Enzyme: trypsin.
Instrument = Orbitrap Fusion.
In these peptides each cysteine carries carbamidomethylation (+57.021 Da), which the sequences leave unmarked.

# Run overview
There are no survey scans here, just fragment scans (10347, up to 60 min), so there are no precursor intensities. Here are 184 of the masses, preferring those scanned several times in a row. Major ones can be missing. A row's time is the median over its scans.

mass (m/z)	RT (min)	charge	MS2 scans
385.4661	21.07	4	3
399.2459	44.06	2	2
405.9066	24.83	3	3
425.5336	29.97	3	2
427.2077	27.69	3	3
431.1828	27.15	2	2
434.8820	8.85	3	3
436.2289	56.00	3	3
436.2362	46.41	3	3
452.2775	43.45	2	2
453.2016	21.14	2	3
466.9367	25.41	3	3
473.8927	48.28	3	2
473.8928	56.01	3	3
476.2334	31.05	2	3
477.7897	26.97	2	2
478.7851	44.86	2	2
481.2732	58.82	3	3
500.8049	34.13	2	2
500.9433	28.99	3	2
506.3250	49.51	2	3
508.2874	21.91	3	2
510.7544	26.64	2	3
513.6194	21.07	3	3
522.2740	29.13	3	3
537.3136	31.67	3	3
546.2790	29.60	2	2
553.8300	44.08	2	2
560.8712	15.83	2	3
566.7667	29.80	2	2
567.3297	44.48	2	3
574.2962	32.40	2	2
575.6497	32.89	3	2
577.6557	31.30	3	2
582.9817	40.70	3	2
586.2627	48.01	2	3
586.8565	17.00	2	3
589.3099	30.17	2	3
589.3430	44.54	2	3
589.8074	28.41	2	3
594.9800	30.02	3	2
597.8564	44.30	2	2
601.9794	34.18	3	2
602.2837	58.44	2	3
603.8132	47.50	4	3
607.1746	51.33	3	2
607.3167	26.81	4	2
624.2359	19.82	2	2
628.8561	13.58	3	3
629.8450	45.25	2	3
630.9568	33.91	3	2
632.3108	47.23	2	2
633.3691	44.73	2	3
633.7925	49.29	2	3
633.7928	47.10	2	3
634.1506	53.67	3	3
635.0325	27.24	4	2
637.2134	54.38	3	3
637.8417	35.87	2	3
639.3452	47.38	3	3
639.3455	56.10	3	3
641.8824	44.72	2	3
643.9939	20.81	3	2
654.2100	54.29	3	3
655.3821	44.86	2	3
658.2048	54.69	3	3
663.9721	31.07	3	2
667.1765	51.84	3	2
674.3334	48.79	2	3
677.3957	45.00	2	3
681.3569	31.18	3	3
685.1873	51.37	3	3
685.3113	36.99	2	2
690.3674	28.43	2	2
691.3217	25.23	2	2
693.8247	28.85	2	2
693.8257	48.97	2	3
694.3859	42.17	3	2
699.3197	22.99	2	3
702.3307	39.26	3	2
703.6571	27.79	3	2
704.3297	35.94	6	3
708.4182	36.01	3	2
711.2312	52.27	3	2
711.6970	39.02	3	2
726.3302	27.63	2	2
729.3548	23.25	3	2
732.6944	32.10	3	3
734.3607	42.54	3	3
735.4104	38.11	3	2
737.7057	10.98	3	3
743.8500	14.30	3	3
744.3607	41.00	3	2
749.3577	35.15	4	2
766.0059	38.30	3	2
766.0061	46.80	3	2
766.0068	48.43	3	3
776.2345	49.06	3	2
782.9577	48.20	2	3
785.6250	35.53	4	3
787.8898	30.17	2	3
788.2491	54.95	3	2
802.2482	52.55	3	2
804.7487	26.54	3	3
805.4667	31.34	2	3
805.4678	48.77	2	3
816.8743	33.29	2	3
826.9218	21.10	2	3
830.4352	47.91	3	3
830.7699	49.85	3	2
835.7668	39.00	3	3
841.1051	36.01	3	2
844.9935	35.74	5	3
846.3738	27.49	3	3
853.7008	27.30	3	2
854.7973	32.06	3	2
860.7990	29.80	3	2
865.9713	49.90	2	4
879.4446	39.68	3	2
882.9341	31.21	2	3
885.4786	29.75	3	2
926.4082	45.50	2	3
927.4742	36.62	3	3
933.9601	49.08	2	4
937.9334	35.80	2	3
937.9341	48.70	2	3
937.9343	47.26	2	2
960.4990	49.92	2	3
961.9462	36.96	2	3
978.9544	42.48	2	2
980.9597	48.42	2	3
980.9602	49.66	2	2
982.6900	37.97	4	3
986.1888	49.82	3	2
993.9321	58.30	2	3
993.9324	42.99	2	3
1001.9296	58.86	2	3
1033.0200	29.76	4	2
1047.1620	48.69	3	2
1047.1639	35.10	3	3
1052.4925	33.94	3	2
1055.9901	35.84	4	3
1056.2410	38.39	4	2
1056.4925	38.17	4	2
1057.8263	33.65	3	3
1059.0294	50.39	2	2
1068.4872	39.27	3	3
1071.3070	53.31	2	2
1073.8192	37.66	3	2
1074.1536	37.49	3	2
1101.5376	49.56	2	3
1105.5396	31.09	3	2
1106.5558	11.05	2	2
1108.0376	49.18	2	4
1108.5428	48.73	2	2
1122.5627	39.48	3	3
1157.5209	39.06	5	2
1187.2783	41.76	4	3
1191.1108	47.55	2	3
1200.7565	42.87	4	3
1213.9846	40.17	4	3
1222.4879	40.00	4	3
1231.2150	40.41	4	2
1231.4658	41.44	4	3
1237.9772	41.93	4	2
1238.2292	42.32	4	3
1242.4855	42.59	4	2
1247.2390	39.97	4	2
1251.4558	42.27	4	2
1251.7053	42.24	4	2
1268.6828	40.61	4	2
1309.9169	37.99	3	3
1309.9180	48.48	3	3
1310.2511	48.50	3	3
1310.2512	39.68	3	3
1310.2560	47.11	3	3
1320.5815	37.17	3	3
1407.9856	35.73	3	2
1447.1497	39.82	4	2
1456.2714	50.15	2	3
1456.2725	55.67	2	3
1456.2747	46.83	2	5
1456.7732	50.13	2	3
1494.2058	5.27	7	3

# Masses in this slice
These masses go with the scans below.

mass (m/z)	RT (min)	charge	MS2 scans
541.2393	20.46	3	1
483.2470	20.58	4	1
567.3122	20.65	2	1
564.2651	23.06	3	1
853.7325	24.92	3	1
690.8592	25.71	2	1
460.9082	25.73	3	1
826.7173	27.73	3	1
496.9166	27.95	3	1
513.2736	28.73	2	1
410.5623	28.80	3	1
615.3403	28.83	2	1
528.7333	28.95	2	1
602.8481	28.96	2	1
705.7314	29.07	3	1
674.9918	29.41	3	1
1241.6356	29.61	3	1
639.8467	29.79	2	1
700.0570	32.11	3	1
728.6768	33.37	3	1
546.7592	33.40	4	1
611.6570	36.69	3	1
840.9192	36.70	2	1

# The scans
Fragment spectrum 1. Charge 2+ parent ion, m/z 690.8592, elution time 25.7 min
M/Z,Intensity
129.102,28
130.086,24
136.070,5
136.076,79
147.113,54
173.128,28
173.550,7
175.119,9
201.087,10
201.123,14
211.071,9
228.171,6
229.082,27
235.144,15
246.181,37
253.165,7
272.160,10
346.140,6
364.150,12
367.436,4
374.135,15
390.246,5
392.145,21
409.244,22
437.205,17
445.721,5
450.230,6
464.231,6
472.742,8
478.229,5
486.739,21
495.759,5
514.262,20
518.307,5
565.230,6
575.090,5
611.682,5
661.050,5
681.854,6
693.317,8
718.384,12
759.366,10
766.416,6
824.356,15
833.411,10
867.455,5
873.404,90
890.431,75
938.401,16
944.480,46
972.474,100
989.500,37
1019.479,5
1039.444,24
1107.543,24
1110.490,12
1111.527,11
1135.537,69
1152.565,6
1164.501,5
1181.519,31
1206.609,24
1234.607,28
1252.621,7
Assignment: IREDTSGNVYVK
How sure: very high
Ion assignments: 147.113 -> y(1), 246.181 -> y(2), 409.244 -> y(3), 766.416 -> y(7), 867.455 -> y(8), 1111.527 -> y(10), 514.262 -> b(4), 759.366 -> b(7), 873.404 -> b(8), 437.205 -> b(8) 2+, 972.474 -> b(9), 486.739 -> b(9) 2+, 1135.537 -> b(10), 1234.607 -> b(11), 129.102 -> y(1)-H2O, 130.086 -> y(1)-NH3, 228.171 -> y(2)-H2O, 253.165 -> b(2)-NH3, 478.229 -> b(9)-NH3 2+, 944.480 -> a(9), 1107.543 -> a(10), 1206.609 -> a(11), 681.854 -> prec-H2O 2+, 136.076 -> imm. Y
Likely co-fragmented peptide: TVAATNMNETSSR, 2+, precursor 691.32. Ions: 175.119 -> y(1), 201.123 -> b(2), 272.160 -> b(3), 450.230 -> y(4), 693.317 -> y(6), 824.356 -> y(7), 938.401 -> y(8), 1039.444 -> y(9), 1110.490 -> y(10), 1181.519 -> y(11)

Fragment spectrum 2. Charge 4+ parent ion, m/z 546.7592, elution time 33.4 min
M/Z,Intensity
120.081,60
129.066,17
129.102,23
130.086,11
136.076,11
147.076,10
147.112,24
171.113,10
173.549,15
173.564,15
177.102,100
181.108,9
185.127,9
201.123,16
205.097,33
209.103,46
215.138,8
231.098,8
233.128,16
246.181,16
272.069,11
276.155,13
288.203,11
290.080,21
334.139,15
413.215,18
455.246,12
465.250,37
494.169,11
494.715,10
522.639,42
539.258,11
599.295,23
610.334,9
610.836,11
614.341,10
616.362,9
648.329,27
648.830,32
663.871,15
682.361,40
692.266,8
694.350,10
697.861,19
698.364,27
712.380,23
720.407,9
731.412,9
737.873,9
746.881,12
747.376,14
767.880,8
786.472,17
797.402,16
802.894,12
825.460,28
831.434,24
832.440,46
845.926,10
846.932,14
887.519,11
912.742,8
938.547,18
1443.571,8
Assignment: GFECPTEGSSGHLLLWHEK
How sure: very high
Ion assignments: 147.112 -> y(1), 276.155 -> y(2), 413.215 -> y(3), 599.295 -> y(4), 712.380 -> y(5), 825.460 -> y(6), 938.547 -> y(7), 610.334 -> y(10) 2+, 682.361 -> y(12) 2+, 455.246 -> y(12) 3+, 746.881 -> y(13) 2+, 797.402 -> y(14) 2+, 845.926 -> y(15) 2+, 205.097 -> b(2), 334.139 -> b(3), 494.169 -> b(4), 692.266 -> b(6), 129.102 -> y(1)-H2O, 130.086 -> y(1)-NH3, 737.873 -> y(13)-H2O 2+, 177.102 -> a(2), 231.098 -> int. TE, 272.069 -> int. EC-H2O, 290.080 -> int. EC, 120.081 -> imm. F, 610.836 -> y(10) 2+ isotope, 747.376 -> y(13) 2+ isotope

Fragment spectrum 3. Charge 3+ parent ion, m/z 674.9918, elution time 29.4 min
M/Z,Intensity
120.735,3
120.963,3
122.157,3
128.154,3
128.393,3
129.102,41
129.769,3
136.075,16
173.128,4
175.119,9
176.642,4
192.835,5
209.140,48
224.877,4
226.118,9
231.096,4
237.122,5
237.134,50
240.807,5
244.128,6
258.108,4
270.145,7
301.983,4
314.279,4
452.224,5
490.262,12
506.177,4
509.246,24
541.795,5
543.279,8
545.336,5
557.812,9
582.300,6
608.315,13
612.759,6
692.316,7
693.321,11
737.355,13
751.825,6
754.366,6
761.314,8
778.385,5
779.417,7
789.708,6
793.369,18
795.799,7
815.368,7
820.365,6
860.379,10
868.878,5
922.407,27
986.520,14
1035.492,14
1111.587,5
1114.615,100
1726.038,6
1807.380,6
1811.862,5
Assignment: AADKMEDVKIETSDISDR
How sure: very high
Ion assignments: 175.119 -> y(1), 490.262 -> y(4), 692.316 -> y(6), 793.369 -> y(7), 922.407 -> y(8), 1035.492 -> y(9), 582.300 -> y(10) 2+, 258.108 -> b(3), 761.314 -> b(7), 860.379 -> b(8), 237.122 -> y(4)-NH3 2+, 509.246 -> y(9)-H2O 2+

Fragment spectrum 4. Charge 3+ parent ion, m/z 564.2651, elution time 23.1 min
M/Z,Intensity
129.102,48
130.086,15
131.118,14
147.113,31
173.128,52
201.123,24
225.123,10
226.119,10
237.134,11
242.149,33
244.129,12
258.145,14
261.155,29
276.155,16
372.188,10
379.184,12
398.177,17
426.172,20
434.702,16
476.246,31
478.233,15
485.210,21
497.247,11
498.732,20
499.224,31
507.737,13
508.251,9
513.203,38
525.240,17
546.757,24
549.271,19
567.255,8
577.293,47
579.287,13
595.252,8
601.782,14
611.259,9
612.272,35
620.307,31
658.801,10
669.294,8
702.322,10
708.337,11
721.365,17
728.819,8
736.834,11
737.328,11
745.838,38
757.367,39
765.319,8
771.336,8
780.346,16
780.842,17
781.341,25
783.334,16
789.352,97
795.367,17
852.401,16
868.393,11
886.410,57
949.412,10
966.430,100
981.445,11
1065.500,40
Assignment: ISSSNHVGNSMTSQNK
How sure: very high
Ion assignments: 147.113 -> y(1), 261.155 -> y(2), 476.246 -> y(4), 577.293 -> y(5), 708.337 -> y(6), 795.367 -> y(7), 966.430 -> y(9), 1065.500 -> y(10), 601.782 -> y(11) 2+, 658.801 -> y(12) 2+, 702.322 -> y(13) 2+, 745.838 -> y(14) 2+, 789.352 -> y(15) 2+, 201.123 -> b(2), 129.102 -> y(1)-H2O, 130.086 -> y(1)-NH3, 244.129 -> y(2)-NH3, 372.188 -> y(3)-NH3, 949.412 -> y(9)-NH3, 736.834 -> y(14)-H2O 2+, 737.328 -> y(14)-NH3 2+, 780.346 -> y(15)-H2O 2+, 780.842 -> y(15)-NH3 2+, 173.128 -> a(2), 237.134 -> int. HV, 426.172 -> int. SSNH, 781.341 -> y(15)-NH3 2+ isotope

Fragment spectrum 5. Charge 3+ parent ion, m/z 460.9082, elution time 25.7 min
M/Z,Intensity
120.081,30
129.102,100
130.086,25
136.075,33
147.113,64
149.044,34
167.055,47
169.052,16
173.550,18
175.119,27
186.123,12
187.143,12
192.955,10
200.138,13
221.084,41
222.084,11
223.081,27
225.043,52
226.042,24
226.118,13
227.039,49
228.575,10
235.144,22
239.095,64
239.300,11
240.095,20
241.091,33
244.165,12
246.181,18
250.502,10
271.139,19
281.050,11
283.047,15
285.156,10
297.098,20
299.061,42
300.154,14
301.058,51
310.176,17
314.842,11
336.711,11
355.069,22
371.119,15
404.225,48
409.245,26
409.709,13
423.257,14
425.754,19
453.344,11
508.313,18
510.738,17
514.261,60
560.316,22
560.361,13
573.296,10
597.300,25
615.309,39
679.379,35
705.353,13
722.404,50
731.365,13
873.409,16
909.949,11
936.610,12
Same neutral mass as scan 1, at another charge and at about the same time. Shared peaks include that scan's b(4), b(8), y(1), y(2) and y(3).
Assignment: IREDTSGNVYVK
How sure: very high
Ion assignments: 147.113 -> y(1), 246.181 -> y(2), 409.245 -> y(3), 508.313 -> y(4), 679.379 -> y(6), 514.261 -> b(4), 615.309 -> b(5), 873.409 -> b(8), 129.102 -> y(1)-H2O, 130.086 -> y(1)-NH3, 597.300 -> b(5)-H2O, 271.139 -> int. GNV, 136.075 -> imm. Y

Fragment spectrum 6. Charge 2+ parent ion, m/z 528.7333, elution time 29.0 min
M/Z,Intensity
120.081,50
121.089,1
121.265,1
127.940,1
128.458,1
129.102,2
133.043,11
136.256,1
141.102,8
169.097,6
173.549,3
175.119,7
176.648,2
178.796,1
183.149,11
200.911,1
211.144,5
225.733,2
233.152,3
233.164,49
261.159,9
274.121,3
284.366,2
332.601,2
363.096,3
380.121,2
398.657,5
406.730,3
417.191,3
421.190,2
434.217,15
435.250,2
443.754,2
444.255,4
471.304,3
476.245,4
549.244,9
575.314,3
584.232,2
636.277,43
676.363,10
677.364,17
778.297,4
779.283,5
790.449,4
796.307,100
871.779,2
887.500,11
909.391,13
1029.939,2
Assignment: FLCSDCVR
How sure: very high
Ion assignments: 175.119 -> y(1), 434.217 -> y(3), 549.244 -> y(4), 636.277 -> y(5), 796.307 -> y(6), 398.657 -> y(6) 2+, 909.391 -> y(7), 261.159 -> b(2), 421.190 -> b(3), 417.191 -> y(3)-NH3, 778.297 -> y(6)-H2O, 779.283 -> y(6)-NH3, 233.164 -> a(2), 274.121 -> int. LC, 363.096 -> int. CSD, 120.081 -> imm. F, 133.043 -> imm. C(cam)

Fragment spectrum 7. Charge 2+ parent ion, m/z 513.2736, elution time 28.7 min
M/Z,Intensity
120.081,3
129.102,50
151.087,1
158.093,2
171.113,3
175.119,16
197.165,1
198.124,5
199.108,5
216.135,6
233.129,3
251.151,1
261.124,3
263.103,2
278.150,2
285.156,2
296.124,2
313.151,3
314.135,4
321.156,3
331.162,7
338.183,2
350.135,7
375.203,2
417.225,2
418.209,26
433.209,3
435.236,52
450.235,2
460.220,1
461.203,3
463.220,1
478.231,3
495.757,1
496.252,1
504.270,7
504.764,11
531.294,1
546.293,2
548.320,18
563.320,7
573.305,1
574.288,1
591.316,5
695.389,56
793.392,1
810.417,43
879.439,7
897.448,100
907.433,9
Assignment: KSDFIPYR
How sure: very high
Ion assignments: 175.119 -> y(1), 338.183 -> y(2), 435.236 -> y(3), 548.320 -> y(4), 695.389 -> y(5), 810.417 -> y(6), 897.448 -> y(7), 216.135 -> b(2), 331.162 -> b(3), 478.231 -> b(4), 591.316 -> b(5), 158.093 -> y(1)-NH3, 321.156 -> y(2)-NH3, 417.225 -> y(3)-H2O, 418.209 -> y(3)-NH3, 531.294 -> y(4)-NH3, 793.392 -> y(6)-NH3, 879.439 -> y(7)-H2O, 198.124 -> b(2)-H2O, 199.108 -> b(2)-NH3, 313.151 -> b(3)-H2O, 314.135 -> b(3)-NH3, 460.220 -> b(4)-H2O, 461.203 -> b(4)-NH3, 573.305 -> b(5)-H2O, 574.288 -> b(5)-NH3, 450.235 -> a(4), 563.320 -> a(5), 504.270 -> prec-H2O 2+, 504.764 -> prec-NH3 2+, 233.129 -> int. PY-CO, 261.124 -> int. PY, 263.103 -> int. DF, 350.135 -> int. SDF, 463.220 -> int. SDFI, 120.081 -> imm. F

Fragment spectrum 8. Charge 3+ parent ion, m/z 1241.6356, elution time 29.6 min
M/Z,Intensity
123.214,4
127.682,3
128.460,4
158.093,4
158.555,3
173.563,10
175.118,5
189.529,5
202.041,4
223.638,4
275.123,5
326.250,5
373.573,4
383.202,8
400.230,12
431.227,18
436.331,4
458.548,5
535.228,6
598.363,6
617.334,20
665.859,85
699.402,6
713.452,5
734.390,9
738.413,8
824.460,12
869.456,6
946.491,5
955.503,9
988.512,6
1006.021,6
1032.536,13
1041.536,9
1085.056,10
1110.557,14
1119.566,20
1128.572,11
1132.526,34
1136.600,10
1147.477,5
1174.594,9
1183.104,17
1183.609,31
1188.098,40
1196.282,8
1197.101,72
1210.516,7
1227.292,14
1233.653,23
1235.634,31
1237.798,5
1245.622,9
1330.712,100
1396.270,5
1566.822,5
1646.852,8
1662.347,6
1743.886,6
Assignment: HHRPPIPGPSTSTVTATATTASSHPPPSQPEVVPQR
How sure: high
Ion assignments: 175.118 -> y(1), 400.230 -> y(3), 598.363 -> y(5), 824.460 -> y(7), 1136.600 -> y(10), 1233.653 -> y(11), 617.334 -> y(11) 2+, 1330.712 -> y(12), 665.859 -> y(12) 2+, 734.390 -> y(13) 2+, 1646.852 -> y(33) 2+, 275.123 -> b(2), 431.227 -> b(3), 738.413 -> b(6), 869.456 -> b(17) 2+, 955.503 -> b(19) 2+, 1006.021 -> b(20) 2+, 1041.536 -> b(21) 2+, 1085.056 -> b(22) 2+, 1128.572 -> b(23) 2+, 1197.101 -> b(24) 2+, 1245.622 -> b(25) 2+, 1662.347 -> b(33) 2+, 158.093 -> y(1)-NH3, 383.202 -> y(3)-NH3, 1119.566 -> y(10)-NH3, 946.491 -> b(19)-H2O 2+, 1032.536 -> b(21)-H2O 2+, 1188.098 -> b(24)-H2O 2+, 1235.634 -> prec-H2O 3+

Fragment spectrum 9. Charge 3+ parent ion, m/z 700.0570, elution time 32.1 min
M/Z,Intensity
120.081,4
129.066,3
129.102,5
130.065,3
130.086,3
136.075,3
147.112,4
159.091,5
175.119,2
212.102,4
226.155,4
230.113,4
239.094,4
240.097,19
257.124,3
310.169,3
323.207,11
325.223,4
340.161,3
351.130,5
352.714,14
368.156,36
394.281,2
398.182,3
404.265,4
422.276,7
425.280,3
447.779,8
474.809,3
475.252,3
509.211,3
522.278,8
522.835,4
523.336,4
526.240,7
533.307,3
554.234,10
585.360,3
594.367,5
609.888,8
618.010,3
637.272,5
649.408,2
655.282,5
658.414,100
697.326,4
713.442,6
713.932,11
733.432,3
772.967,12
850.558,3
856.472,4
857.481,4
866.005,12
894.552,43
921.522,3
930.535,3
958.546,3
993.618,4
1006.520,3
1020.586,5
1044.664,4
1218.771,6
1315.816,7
Assignment: (-17.03)-QQQWTQPPKVPQGRPIVK
How sure: very high
Ion assignments: 147.112 -> y(1), 894.552 -> y(8), 447.779 -> y(8) 2+, 993.618 -> y(9), 1218.771 -> y(11), 609.888 -> y(11) 2+, 1315.816 -> y(12), 658.414 -> y(12) 2+, 772.967 -> y(14) 2+, 866.005 -> y(15) 2+, 240.097 -> b(2), 368.156 -> b(3), 554.234 -> b(4), 655.282 -> b(5), 129.102 -> y(1)-H2O, 130.086 -> y(1)-NH3, 713.932 -> y(13)-NH3 2+, 921.522 -> y(16)-NH3 2+, 351.130 -> b(3)-NH3, 637.272 -> b(5)-H2O, 212.102 -> a(2), 340.161 -> a(3), 526.240 -> a(4), 226.155 -> int. PK, 230.113 -> int. TQ, 257.124 -> int. QQ, 323.207 -> int. PPK, 325.223 -> int. PKV, 422.276 -> int. PPKV, 159.091 -> imm. W

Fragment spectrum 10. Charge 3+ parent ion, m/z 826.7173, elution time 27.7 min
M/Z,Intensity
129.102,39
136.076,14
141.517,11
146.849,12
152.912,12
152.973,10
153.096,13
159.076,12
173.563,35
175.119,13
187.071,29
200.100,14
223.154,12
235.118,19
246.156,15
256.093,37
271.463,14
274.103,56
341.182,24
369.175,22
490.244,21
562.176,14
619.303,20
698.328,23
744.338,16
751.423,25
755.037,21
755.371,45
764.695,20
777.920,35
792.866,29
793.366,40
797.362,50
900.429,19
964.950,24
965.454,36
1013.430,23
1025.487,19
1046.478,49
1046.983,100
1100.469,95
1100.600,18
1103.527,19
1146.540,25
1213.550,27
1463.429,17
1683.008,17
Assignment: GESLYESKPHHISTDSGYPMSR
How sure: very high
Ion assignments: 175.119 -> y(1), 490.244 -> y(4), 797.362 -> y(7), 1013.430 -> y(9), 1100.469 -> y(10), 1213.550 -> y(11), 744.338 -> y(13) 2+, 792.866 -> y(14) 2+, 900.429 -> y(16) 2+, 964.950 -> y(17) 2+, 1046.478 -> y(18) 2+, 1146.540 -> y(20) 2+, 764.695 -> y(20) 3+, 187.071 -> b(2), 274.103 -> b(3), 256.093 -> b(3)-H2O, 369.175 -> b(4)-H2O, 159.076 -> a(2), 235.118 -> int. PH, 136.076 -> imm. Y, 793.366 -> y(14) 2+ isotope, 965.454 -> y(17) 2+ isotope, 1046.983 -> y(18) 2+ isotope

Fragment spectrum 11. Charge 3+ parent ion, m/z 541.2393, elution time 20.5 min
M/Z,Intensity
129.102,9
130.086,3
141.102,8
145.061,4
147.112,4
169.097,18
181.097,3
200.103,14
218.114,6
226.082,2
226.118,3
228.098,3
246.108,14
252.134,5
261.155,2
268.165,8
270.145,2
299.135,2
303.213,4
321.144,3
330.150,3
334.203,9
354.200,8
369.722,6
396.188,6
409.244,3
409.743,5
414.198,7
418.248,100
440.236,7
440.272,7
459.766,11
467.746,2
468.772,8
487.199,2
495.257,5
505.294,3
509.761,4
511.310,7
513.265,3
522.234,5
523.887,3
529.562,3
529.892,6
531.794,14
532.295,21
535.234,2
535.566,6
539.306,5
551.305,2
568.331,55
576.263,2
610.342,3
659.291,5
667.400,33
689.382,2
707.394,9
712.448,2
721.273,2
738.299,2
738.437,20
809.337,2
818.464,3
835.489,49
Assignment: QNNNHFAHHTCNK
How sure: high
Ion assignments: 147.112 -> y(1), 261.155 -> y(2), 522.234 -> y(4), 659.291 -> y(5), 330.150 -> y(5) 2+, 576.263 -> y(9) 2+, 738.299 -> b(12) 2+, 129.102 -> y(1)-H2O, 130.086 -> y(1)-NH3, 321.144 -> y(5)-H2O 2+, 226.082 -> b(2)-NH3, 809.337 -> b(7)-NH3, 535.234 -> prec-H2O 3+, 535.566 -> prec-NH3 3+

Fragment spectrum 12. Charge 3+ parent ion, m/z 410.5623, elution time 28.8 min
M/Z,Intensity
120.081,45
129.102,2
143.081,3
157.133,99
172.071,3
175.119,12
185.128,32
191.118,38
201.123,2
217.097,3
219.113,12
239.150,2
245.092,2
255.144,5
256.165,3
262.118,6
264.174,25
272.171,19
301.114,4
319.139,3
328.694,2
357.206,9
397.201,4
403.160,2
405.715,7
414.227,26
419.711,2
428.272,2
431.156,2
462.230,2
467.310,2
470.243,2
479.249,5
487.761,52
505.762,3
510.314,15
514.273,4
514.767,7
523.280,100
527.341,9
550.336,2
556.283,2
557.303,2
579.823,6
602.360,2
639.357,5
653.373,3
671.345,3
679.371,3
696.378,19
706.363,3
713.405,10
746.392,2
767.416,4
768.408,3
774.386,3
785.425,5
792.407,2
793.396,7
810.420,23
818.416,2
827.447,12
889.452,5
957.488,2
Assignment: ALAFNGEVRPR
How sure: very high
Ion assignments: 175.119 -> y(1), 272.171 -> y(2), 428.272 -> y(3), 527.341 -> y(4), 264.174 -> y(4) 2+, 328.694 -> y(5) 2+, 713.405 -> y(6), 357.206 -> y(6) 2+, 827.447 -> y(7), 414.227 -> y(7) 2+, 487.761 -> y(8) 2+, 523.280 -> y(9) 2+, 579.823 -> y(10) 2+, 185.128 -> b(2), 256.165 -> b(3), 255.144 -> y(2)-NH3, 510.314 -> y(4)-NH3, 639.357 -> y(5)-NH3, 696.378 -> y(6)-NH3, 810.420 -> y(7)-NH3, 405.715 -> y(7)-NH3 2+, 957.488 -> y(8)-NH3, 479.249 -> y(8)-NH3 2+, 514.273 -> y(9)-H2O 2+, 514.767 -> y(9)-NH3 2+, 556.283 -> b(6)-H2O, 157.133 -> a(2), 172.071 -> int. NG, 191.118 -> int. AF-CO, 219.113 -> int. AF, 262.118 -> int. FN, 301.114 -> int. NGE, 319.139 -> int. FNG, 120.081 -> imm. F

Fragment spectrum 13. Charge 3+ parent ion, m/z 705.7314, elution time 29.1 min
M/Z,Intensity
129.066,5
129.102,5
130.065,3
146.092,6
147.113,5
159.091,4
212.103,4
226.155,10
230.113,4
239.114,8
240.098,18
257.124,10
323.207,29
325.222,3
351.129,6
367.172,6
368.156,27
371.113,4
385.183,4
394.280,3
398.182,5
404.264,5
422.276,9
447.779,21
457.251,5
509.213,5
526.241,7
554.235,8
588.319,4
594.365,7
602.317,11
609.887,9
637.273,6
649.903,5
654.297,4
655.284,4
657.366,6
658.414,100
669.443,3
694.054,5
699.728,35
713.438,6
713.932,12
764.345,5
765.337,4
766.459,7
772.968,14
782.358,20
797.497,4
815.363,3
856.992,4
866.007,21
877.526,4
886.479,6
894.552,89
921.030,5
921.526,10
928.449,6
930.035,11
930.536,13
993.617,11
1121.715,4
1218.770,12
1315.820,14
Relative to scan 9, the neutral mass is about 17.02 Da heavier. Shared peaks include scan 9's y(8) 2+, y(9), y(11), y(11) 2+, y(12), y(12) 2+, y(14) 2+ and y(15) 2+. Moved by the same mass: scan 9's b(2) to 257.124, b(3) to 385.183.
Assignment: QQQWTQPPKVPQGRPIVK
How sure: very high
Ion assignments: 147.113 -> y(1), 669.443 -> y(6), 797.497 -> y(7), 894.552 -> y(8), 447.779 -> y(8) 2+, 993.617 -> y(9), 1121.715 -> y(10), 1218.770 -> y(11), 609.887 -> y(11) 2+, 1315.820 -> y(12), 658.414 -> y(12) 2+, 772.968 -> y(14) 2+, 866.007 -> y(15) 2+, 930.035 -> y(16) 2+, 257.124 -> b(2), 385.183 -> b(3), 129.102 -> y(1)-H2O, 877.526 -> y(8)-NH3, 649.903 -> y(12)-NH3 2+, 713.932 -> y(13)-NH3 2+, 921.030 -> y(16)-H2O 2+, 921.526 -> y(16)-NH3 2+, 239.114 -> b(2)-H2O, 240.098 -> b(2)-NH3, 367.172 -> b(3)-H2O, 368.156 -> b(3)-NH3, 554.235 -> b(4)-NH3, 654.297 -> b(5)-H2O, 655.284 -> b(5)-NH3, 782.358 -> b(6)-H2O, 602.317 -> b(10)-H2O 2+, 699.728 -> prec-H2O 3+, 212.103 -> int. TQ-H2O, 226.155 -> int. PK, 230.113 -> int. TQ, 323.207 -> int. PPK, 325.222 -> int. PKV, 422.276 -> int. PPKV, 159.091 -> imm. W, 930.536 -> y(16) 2+ isotope

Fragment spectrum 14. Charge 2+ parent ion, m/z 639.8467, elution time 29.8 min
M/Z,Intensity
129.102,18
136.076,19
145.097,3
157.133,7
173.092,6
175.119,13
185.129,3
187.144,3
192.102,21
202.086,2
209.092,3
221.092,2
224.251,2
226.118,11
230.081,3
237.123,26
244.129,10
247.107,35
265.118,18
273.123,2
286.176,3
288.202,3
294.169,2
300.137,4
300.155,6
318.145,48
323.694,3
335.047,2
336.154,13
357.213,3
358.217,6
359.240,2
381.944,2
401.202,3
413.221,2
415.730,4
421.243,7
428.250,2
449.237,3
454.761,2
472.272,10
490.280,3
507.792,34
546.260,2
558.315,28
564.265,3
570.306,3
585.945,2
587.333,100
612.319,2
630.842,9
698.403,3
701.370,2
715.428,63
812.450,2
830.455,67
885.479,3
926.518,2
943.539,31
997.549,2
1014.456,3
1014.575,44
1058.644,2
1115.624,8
Assignment: YTALDKPMAIR
How sure: very high
Ion assignments: 175.119 -> y(1), 288.202 -> y(2), 359.240 -> y(3), 490.280 -> y(4), 587.333 -> y(5), 294.169 -> y(5) 2+, 715.428 -> y(6), 358.217 -> y(6) 2+, 830.455 -> y(7), 415.730 -> y(7) 2+, 943.539 -> y(8), 472.272 -> y(8) 2+, 1014.575 -> y(9), 507.792 -> y(9) 2+, 1115.624 -> y(10), 558.315 -> y(10) 2+, 265.118 -> b(2), 336.154 -> b(3), 449.237 -> b(4), 564.265 -> b(5), 570.306 -> y(5)-NH3, 698.403 -> y(6)-NH3, 812.450 -> y(7)-H2O, 926.518 -> y(8)-NH3, 997.549 -> y(9)-NH3, 247.107 -> b(2)-H2O, 318.145 -> b(3)-H2O, 546.260 -> b(5)-H2O, 237.123 -> a(2), 421.243 -> a(4), 630.842 -> prec-H2O 2+, 145.097 -> int. TA-CO, 157.133 -> int. AL-CO, 173.092 -> int. TA, 185.129 -> int. AL, 244.129 -> int. DK, 286.176 -> int. TAL, 300.137 -> int. PMA, 300.155 -> int. ALD, 357.213 -> int. LDK, 401.202 -> int. TALD, 413.221 -> int. PMAI, 428.250 -> int. ALDK, 136.076 -> imm. Y

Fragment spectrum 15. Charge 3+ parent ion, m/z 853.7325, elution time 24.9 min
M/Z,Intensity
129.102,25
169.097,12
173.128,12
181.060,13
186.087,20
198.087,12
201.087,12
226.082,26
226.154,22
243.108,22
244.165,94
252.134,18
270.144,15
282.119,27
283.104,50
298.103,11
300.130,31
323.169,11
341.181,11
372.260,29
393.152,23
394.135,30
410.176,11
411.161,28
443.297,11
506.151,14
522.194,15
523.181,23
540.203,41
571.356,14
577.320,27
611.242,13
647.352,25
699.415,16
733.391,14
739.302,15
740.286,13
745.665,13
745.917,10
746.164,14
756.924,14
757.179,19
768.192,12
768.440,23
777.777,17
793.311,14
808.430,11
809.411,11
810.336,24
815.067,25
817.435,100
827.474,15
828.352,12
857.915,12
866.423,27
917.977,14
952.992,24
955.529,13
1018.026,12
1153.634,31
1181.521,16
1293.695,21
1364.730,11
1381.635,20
Assignment: QNGQEAEAPATAAS(+79.97)PTQQQQAKPK
How sure: high
Ion assignments: 244.165 -> y(2), 372.260 -> y(3), 443.297 -> y(4), 571.356 -> y(5), 699.415 -> y(6), 827.474 -> y(7), 955.529 -> y(8), 1153.634 -> y(10), 577.320 -> y(10) 2+, 866.423 -> y(16) 2+, 243.108 -> b(2), 300.130 -> b(3), 828.352 -> b(8), 129.102 -> y(1)-H2O, 226.154 -> y(2)-H2O, 1293.695 -> y(12)-H3PO4, 647.352 -> y(12)-H3PO4 2+, 1364.730 -> y(13)-H3PO4, 733.391 -> y(14)-H3PO4 2+, 817.435 -> y(16)-H3PO4 2+, 857.915 -> y(16)-NH3 2+, 952.992 -> y(19)-H3PO4 2+, 226.082 -> b(2)-NH3, 282.119 -> b(3)-H2O, 283.104 -> b(3)-NH3, 410.176 -> b(4)-H2O, 411.161 -> b(4)-NH3, 540.203 -> b(5)-NH3, 611.242 -> b(6)-NH3, 739.302 -> b(7)-H2O, 740.286 -> b(7)-NH3, 810.336 -> b(8)-H2O, 169.097 -> int. AP, 186.087 -> int. GQ, 201.087 -> int. EA, 252.134 -> int. PAT-H2O, 270.144 -> int. PAT, 341.181 -> int. APAT

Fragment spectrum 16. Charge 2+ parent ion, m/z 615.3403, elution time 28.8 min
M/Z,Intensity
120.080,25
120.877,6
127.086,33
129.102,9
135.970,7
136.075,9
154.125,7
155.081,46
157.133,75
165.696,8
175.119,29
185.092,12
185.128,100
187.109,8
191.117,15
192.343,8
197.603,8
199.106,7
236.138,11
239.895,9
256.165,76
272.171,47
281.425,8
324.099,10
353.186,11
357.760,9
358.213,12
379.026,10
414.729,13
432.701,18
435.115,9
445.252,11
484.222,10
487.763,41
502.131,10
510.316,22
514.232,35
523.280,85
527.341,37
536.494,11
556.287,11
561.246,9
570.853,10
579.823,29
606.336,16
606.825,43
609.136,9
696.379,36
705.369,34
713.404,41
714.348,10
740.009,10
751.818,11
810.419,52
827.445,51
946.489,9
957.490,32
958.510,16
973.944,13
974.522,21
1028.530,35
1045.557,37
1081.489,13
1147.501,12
Same neutral mass as scan 12, in a different charge state and at about the same time. Recurring here: that scan's y(1), y(2), y(4), y(6), y(7), y(8) 2+, y(9) 2+ and y(10) 2+.
Assignment: ALAFNGEVRPR
How sure: very high
Ion assignments: 175.119 -> y(1), 272.171 -> y(2), 527.341 -> y(4), 713.404 -> y(6), 827.445 -> y(7), 974.522 -> y(8), 487.763 -> y(8) 2+, 1045.557 -> y(9), 523.280 -> y(9) 2+, 579.823 -> y(10) 2+, 185.128 -> b(2), 256.165 -> b(3), 958.510 -> b(9), 510.316 -> y(4)-NH3, 696.379 -> y(6)-NH3, 810.419 -> y(7)-NH3, 957.490 -> y(8)-NH3, 1028.530 -> y(9)-NH3, 556.287 -> b(6)-H2O, 157.133 -> a(2), 606.336 -> prec-H2O 2+, 606.825 -> prec-NH3 2+, 120.080 -> imm. F

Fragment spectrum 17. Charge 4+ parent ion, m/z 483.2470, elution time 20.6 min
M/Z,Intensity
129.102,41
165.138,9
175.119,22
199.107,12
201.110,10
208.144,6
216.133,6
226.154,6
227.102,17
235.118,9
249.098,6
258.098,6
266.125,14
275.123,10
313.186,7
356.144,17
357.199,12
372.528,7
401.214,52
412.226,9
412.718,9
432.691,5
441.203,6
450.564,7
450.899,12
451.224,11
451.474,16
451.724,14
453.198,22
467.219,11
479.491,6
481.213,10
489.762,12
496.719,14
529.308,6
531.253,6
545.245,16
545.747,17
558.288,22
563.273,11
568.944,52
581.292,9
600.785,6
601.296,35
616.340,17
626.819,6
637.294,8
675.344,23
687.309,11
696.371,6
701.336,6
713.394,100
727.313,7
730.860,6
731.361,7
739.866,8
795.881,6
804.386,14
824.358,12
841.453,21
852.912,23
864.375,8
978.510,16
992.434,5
Assignment: KPPEEPHHHQPSKPER
How sure: very high
Ion assignments: 175.119 -> y(1), 401.214 -> y(3), 201.110 -> y(3) 2+, 529.308 -> y(4), 616.340 -> y(5), 713.394 -> y(6), 357.199 -> y(6) 2+, 841.453 -> y(7), 978.510 -> y(8), 489.762 -> y(8) 2+, 558.288 -> y(9) 2+, 372.528 -> y(9) 3+, 626.819 -> y(10) 2+, 675.344 -> y(11) 2+, 450.564 -> y(11) 3+, 739.866 -> y(12) 2+, 804.386 -> y(13) 2+, 852.912 -> y(14) 2+, 568.944 -> y(14) 3+, 601.296 -> y(15) 3+, 451.224 -> y(15) 4+, 226.154 -> b(2), 581.292 -> b(5), 701.336 -> b(12) 2+, 696.371 -> y(6)-NH3, 412.226 -> y(7)-H2O 2+, 412.718 -> y(7)-NH3 2+, 730.860 -> y(12)-H2O 2+, 208.144 -> b(2)-H2O, 600.785 -> b(10)-NH3 2+, 199.107 -> int. PE-CO, 216.133 -> int. SK, 227.102 -> int. PE, 235.118 -> int. PH, 266.125 -> int. HQ, 275.123 -> int. HH, 313.186 -> int. PSK, 356.144 -> int. PEE, 453.198 -> int. PPEE, 637.294 -> int. PHHHQ, 687.309 -> int. PPEEPH, 727.313 -> int. PEEPHH, 451.474 -> y(15) 4+ isotope, 451.724 -> y(15) 4+ 2nd isotope, 731.361 -> y(12)-H2O 2+ isotope

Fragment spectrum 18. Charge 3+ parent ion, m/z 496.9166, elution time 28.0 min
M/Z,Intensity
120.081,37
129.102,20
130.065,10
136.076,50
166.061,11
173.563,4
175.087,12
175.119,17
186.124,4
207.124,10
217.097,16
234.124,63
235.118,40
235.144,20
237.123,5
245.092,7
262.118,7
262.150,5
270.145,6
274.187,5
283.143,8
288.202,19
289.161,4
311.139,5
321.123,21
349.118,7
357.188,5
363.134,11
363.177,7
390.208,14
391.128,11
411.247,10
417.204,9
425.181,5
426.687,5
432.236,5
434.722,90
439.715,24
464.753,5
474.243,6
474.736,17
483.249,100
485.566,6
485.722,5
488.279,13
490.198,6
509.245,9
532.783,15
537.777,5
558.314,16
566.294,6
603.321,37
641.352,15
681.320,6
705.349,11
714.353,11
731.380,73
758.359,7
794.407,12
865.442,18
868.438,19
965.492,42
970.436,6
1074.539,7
Assignment: NFYVPHQNVQSR
How sure: very high
Ion assignments: 175.119 -> y(1), 262.150 -> y(2), 390.208 -> y(3), 603.321 -> y(5), 731.380 -> y(6), 868.438 -> y(7), 434.722 -> y(7) 2+, 965.492 -> y(8), 483.249 -> y(8) 2+, 532.783 -> y(9) 2+, 262.118 -> b(2), 425.181 -> b(3), 758.359 -> b(6), 714.353 -> y(6)-NH3, 357.188 -> y(6)-H2O 2+, 474.243 -> y(8)-H2O 2+, 474.736 -> y(8)-NH3 2+, 245.092 -> b(2)-NH3, 234.124 -> a(2), 207.124 -> int. PH-CO, 235.118 -> int. PH, 283.143 -> int. FY-CO, 311.139 -> int. FY, 363.177 -> int. PHQ, 120.081 -> imm. F, 136.076 -> imm. Y

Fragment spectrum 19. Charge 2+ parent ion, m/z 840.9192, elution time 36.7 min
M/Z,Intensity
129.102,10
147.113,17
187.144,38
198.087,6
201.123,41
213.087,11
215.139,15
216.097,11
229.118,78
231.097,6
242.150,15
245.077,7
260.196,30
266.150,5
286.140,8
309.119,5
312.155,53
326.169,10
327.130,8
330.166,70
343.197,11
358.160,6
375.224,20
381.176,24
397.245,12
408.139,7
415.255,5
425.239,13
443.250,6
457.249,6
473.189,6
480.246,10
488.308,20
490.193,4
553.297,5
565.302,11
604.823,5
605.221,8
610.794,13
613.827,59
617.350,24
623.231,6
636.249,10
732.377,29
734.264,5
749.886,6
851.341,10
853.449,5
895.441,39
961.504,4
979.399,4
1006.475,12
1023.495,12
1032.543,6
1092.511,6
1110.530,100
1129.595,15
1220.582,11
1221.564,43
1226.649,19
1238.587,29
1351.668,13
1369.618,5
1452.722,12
Assignment: VETLQSQYDELDLK
How sure: very high
Ion assignments: 147.113 -> y(1), 260.196 -> y(2), 375.224 -> y(3), 488.308 -> y(4), 617.350 -> y(5), 732.377 -> y(6), 895.441 -> y(7), 1023.495 -> y(8), 1110.530 -> y(9), 1238.587 -> y(10), 1351.668 -> y(11), 1452.722 -> y(12), 229.118 -> b(2), 330.166 -> b(3), 443.250 -> b(4), 129.102 -> y(1)-H2O, 1006.475 -> y(8)-NH3, 1092.511 -> y(9)-H2O, 1220.582 -> y(10)-H2O, 1221.564 -> y(10)-NH3, 610.794 -> y(10)-H2O 2+, 312.155 -> b(3)-H2O, 425.239 -> b(4)-H2O, 553.297 -> b(5)-H2O, 201.123 -> a(2), 415.255 -> a(4), 187.144 -> int. TL-CO, 198.087 -> int. QS-H2O, 213.087 -> int. ET-H2O, 215.139 -> int. TL, 216.097 -> int. QS, 231.097 -> int. ET, 242.150 -> int. LQ, 245.077 -> int. DE, 343.197 -> int. TLQ, 358.160 -> int. DEL, 408.139 -> int. YDE, 473.189 -> int. DELD

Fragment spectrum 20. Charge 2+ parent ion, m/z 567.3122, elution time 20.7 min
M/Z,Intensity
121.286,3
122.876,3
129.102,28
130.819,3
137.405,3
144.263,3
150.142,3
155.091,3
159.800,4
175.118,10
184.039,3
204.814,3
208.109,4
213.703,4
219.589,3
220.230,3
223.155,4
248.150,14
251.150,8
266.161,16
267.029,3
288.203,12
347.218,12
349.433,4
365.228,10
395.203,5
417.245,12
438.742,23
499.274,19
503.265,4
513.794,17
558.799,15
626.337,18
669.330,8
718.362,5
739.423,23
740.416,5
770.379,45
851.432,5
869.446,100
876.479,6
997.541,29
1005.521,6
Assignment: KEHLTNHVR
How sure: very high
Ion assignments: 175.118 -> y(1), 626.337 -> y(5), 739.423 -> y(6), 876.479 -> y(7), 438.742 -> y(7) 2+, 1005.521 -> y(8), 503.265 -> y(8) 2+, 395.203 -> b(3), 558.799 -> prec-NH3 2+
Likely co-fragmented peptide: HKVTHDELR, 2+, precursor 567.80. Ions: 266.161 -> b(2), 288.203 -> y(2), 365.228 -> b(3), 417.245 -> y(3), 669.330 -> y(5), 718.362 -> b(6), 770.379 -> y(6), 869.446 -> y(7), 997.541 -> y(8)

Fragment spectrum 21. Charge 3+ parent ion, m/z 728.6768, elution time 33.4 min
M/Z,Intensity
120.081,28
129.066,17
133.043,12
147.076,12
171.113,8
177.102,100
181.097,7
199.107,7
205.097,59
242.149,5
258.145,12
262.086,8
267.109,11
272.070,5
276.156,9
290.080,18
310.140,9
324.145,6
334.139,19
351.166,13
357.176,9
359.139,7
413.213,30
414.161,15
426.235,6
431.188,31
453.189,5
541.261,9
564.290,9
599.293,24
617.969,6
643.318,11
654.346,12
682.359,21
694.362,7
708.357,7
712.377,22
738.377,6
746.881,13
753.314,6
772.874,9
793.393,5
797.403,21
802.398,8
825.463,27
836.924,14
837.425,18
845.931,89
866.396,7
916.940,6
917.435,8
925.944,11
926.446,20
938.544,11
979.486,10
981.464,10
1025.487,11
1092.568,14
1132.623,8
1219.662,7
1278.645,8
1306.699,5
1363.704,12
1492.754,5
The same neutral mass as scan 2, at another charge and at about the same time. Shared peaks include scan 2's y(4), y(5), y(6), y(7), y(12) 2+, y(13) 2+, y(14) 2+ and y(15) 2+.
Assignment: GFECPTEGSSGHLLLWHEK
How sure: very high
Ion assignments: 276.156 -> y(2), 413.213 -> y(3), 599.293 -> y(4), 712.377 -> y(5), 825.463 -> y(6), 938.544 -> y(7), 1132.623 -> y(9), 1219.662 -> y(10), 1306.699 -> y(11), 1363.704 -> y(12), 682.359 -> y(12) 2+, 1492.754 -> y(13), 746.881 -> y(13) 2+, 797.403 -> y(14) 2+, 845.931 -> y(15) 2+, 925.944 -> y(16) 2+, 205.097 -> b(2), 334.139 -> b(3), 258.145 -> y(2)-H2O, 694.362 -> y(5)-H2O, 836.924 -> y(15)-H2O 2+, 837.425 -> y(15)-NH3 2+, 916.940 -> y(16)-H2O 2+, 917.435 -> y(16)-NH3 2+, 981.464 -> y(17)-H2O 2+, 177.102 -> a(2), 171.113 -> int. PT-CO, 181.097 -> int. PT-H2O, 199.107 -> int. PT, 262.086 -> int. EC-CO, 267.109 -> int. HE, 272.070 -> int. EC-H2O, 290.080 -> int. EC, 324.145 -> int. WH, 359.139 -> int. CPT, 453.189 -> int. WHE, 120.081 -> imm. F, 133.043 -> imm. C(cam), 926.446 -> y(16) 2+ isotope
Likely co-fragmented peptide: AGLDPSIQDQPSNGG, 2+, precursor 728.34. Ions: 129.066 -> b(2), 242.149 -> b(3), 357.176 -> b(4), 431.188 -> y(5), 541.261 -> b(6), 654.346 -> b(7), 1025.487 -> b(10)

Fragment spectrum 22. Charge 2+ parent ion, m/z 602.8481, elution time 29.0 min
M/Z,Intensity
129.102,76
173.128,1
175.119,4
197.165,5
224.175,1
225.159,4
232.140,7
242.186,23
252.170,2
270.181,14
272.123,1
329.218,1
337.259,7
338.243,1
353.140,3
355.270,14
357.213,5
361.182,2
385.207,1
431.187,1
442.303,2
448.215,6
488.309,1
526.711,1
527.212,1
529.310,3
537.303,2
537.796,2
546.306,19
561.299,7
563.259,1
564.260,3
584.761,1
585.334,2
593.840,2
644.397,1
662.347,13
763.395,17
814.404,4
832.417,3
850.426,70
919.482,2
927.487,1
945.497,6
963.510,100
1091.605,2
Assignment: LKLSTTLSEGR
How sure: very high
Ion assignments: 175.119 -> y(1), 232.140 -> y(2), 361.182 -> y(3), 448.215 -> y(4), 561.299 -> y(5), 662.347 -> y(6), 763.395 -> y(7), 850.426 -> y(8), 963.510 -> y(9), 1091.605 -> y(10), 546.306 -> y(10) 2+, 242.186 -> b(2), 355.270 -> b(3), 442.303 -> b(4), 644.397 -> b(6), 431.187 -> y(4)-NH3, 832.417 -> y(8)-H2O, 945.497 -> y(9)-H2O, 537.303 -> y(10)-H2O 2+, 537.796 -> y(10)-NH3 2+, 224.175 -> b(2)-H2O, 225.159 -> b(2)-NH3, 337.259 -> b(3)-H2O, 338.243 -> b(3)-NH3, 593.840 -> prec-H2O 2+, 329.218 -> int. KLS

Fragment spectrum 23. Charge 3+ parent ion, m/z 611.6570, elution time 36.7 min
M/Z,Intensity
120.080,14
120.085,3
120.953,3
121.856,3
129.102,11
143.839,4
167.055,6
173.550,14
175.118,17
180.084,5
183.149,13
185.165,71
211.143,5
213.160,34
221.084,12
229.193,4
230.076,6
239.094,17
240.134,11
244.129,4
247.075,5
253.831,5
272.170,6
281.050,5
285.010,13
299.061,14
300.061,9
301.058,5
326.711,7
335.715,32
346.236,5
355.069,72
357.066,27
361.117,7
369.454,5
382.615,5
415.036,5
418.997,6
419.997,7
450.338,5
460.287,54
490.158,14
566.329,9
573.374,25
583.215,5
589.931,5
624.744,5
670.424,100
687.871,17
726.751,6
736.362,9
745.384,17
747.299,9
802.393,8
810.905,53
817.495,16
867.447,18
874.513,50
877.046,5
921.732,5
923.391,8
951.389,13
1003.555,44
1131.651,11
Assignment: VLMDNEKEGFPITALR
How sure: very high
Ion assignments: 175.118 -> y(1), 460.287 -> y(4), 573.374 -> y(5), 670.424 -> y(6), 335.715 -> y(6) 2+, 817.495 -> y(7), 874.513 -> y(8), 1003.555 -> y(9), 1131.651 -> y(10), 566.329 -> y(10) 2+, 687.871 -> y(12) 2+, 745.384 -> y(13) 2+, 810.905 -> y(14) 2+, 867.447 -> y(15) 2+, 213.160 -> b(2), 326.711 -> y(6)-H2O 2+, 802.393 -> y(14)-NH3 2+, 185.165 -> a(2), 183.149 -> int. PI-CO, 211.143 -> int. PI, 230.076 -> int. DN, 247.075 -> int. MD, 361.117 -> int. MDN, 490.158 -> int. MDNE, 120.080 -> imm. F

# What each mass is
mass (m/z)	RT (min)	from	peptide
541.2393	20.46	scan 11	QNNNHFAHHTCNK
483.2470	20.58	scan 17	KPPEEPHHHQPSKPER
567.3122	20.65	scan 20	KEHLTNHVR
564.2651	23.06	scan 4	ISSSNHVGNSMTSQNK
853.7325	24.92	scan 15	QNGQEAEAPATAAS(+79.97)PTQQQQAKPK
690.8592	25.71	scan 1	IREDTSGNVYVK
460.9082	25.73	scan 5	IREDTSGNVYVK
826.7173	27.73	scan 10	GESLYESKPHHISTDSGYPMSR
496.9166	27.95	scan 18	NFYVPHQNVQSR
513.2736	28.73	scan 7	KSDFIPYR
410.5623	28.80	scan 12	ALAFNGEVRPR
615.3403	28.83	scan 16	ALAFNGEVRPR
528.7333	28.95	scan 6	FLCSDCVR
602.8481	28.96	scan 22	LKLSTTLSEGR
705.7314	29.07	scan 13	QQQWTQPPKVPQGRPIVK
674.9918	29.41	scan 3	AADKMEDVKIETSDISDR
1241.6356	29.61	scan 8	HHRPPIPGPSTSTVTATATTASSHPPPSQPEVVPQR
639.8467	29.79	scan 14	YTALDKPMAIR
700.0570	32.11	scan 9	(-17.03)-QQQWTQPPKVPQGRPIVK
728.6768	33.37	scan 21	GFECPTEGSSGHLLLWHEK
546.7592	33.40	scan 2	GFECPTEGSSGHLLLWHEK
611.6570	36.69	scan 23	VLMDNEKEGFPITALR
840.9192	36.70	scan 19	VETLQSQYDELDLK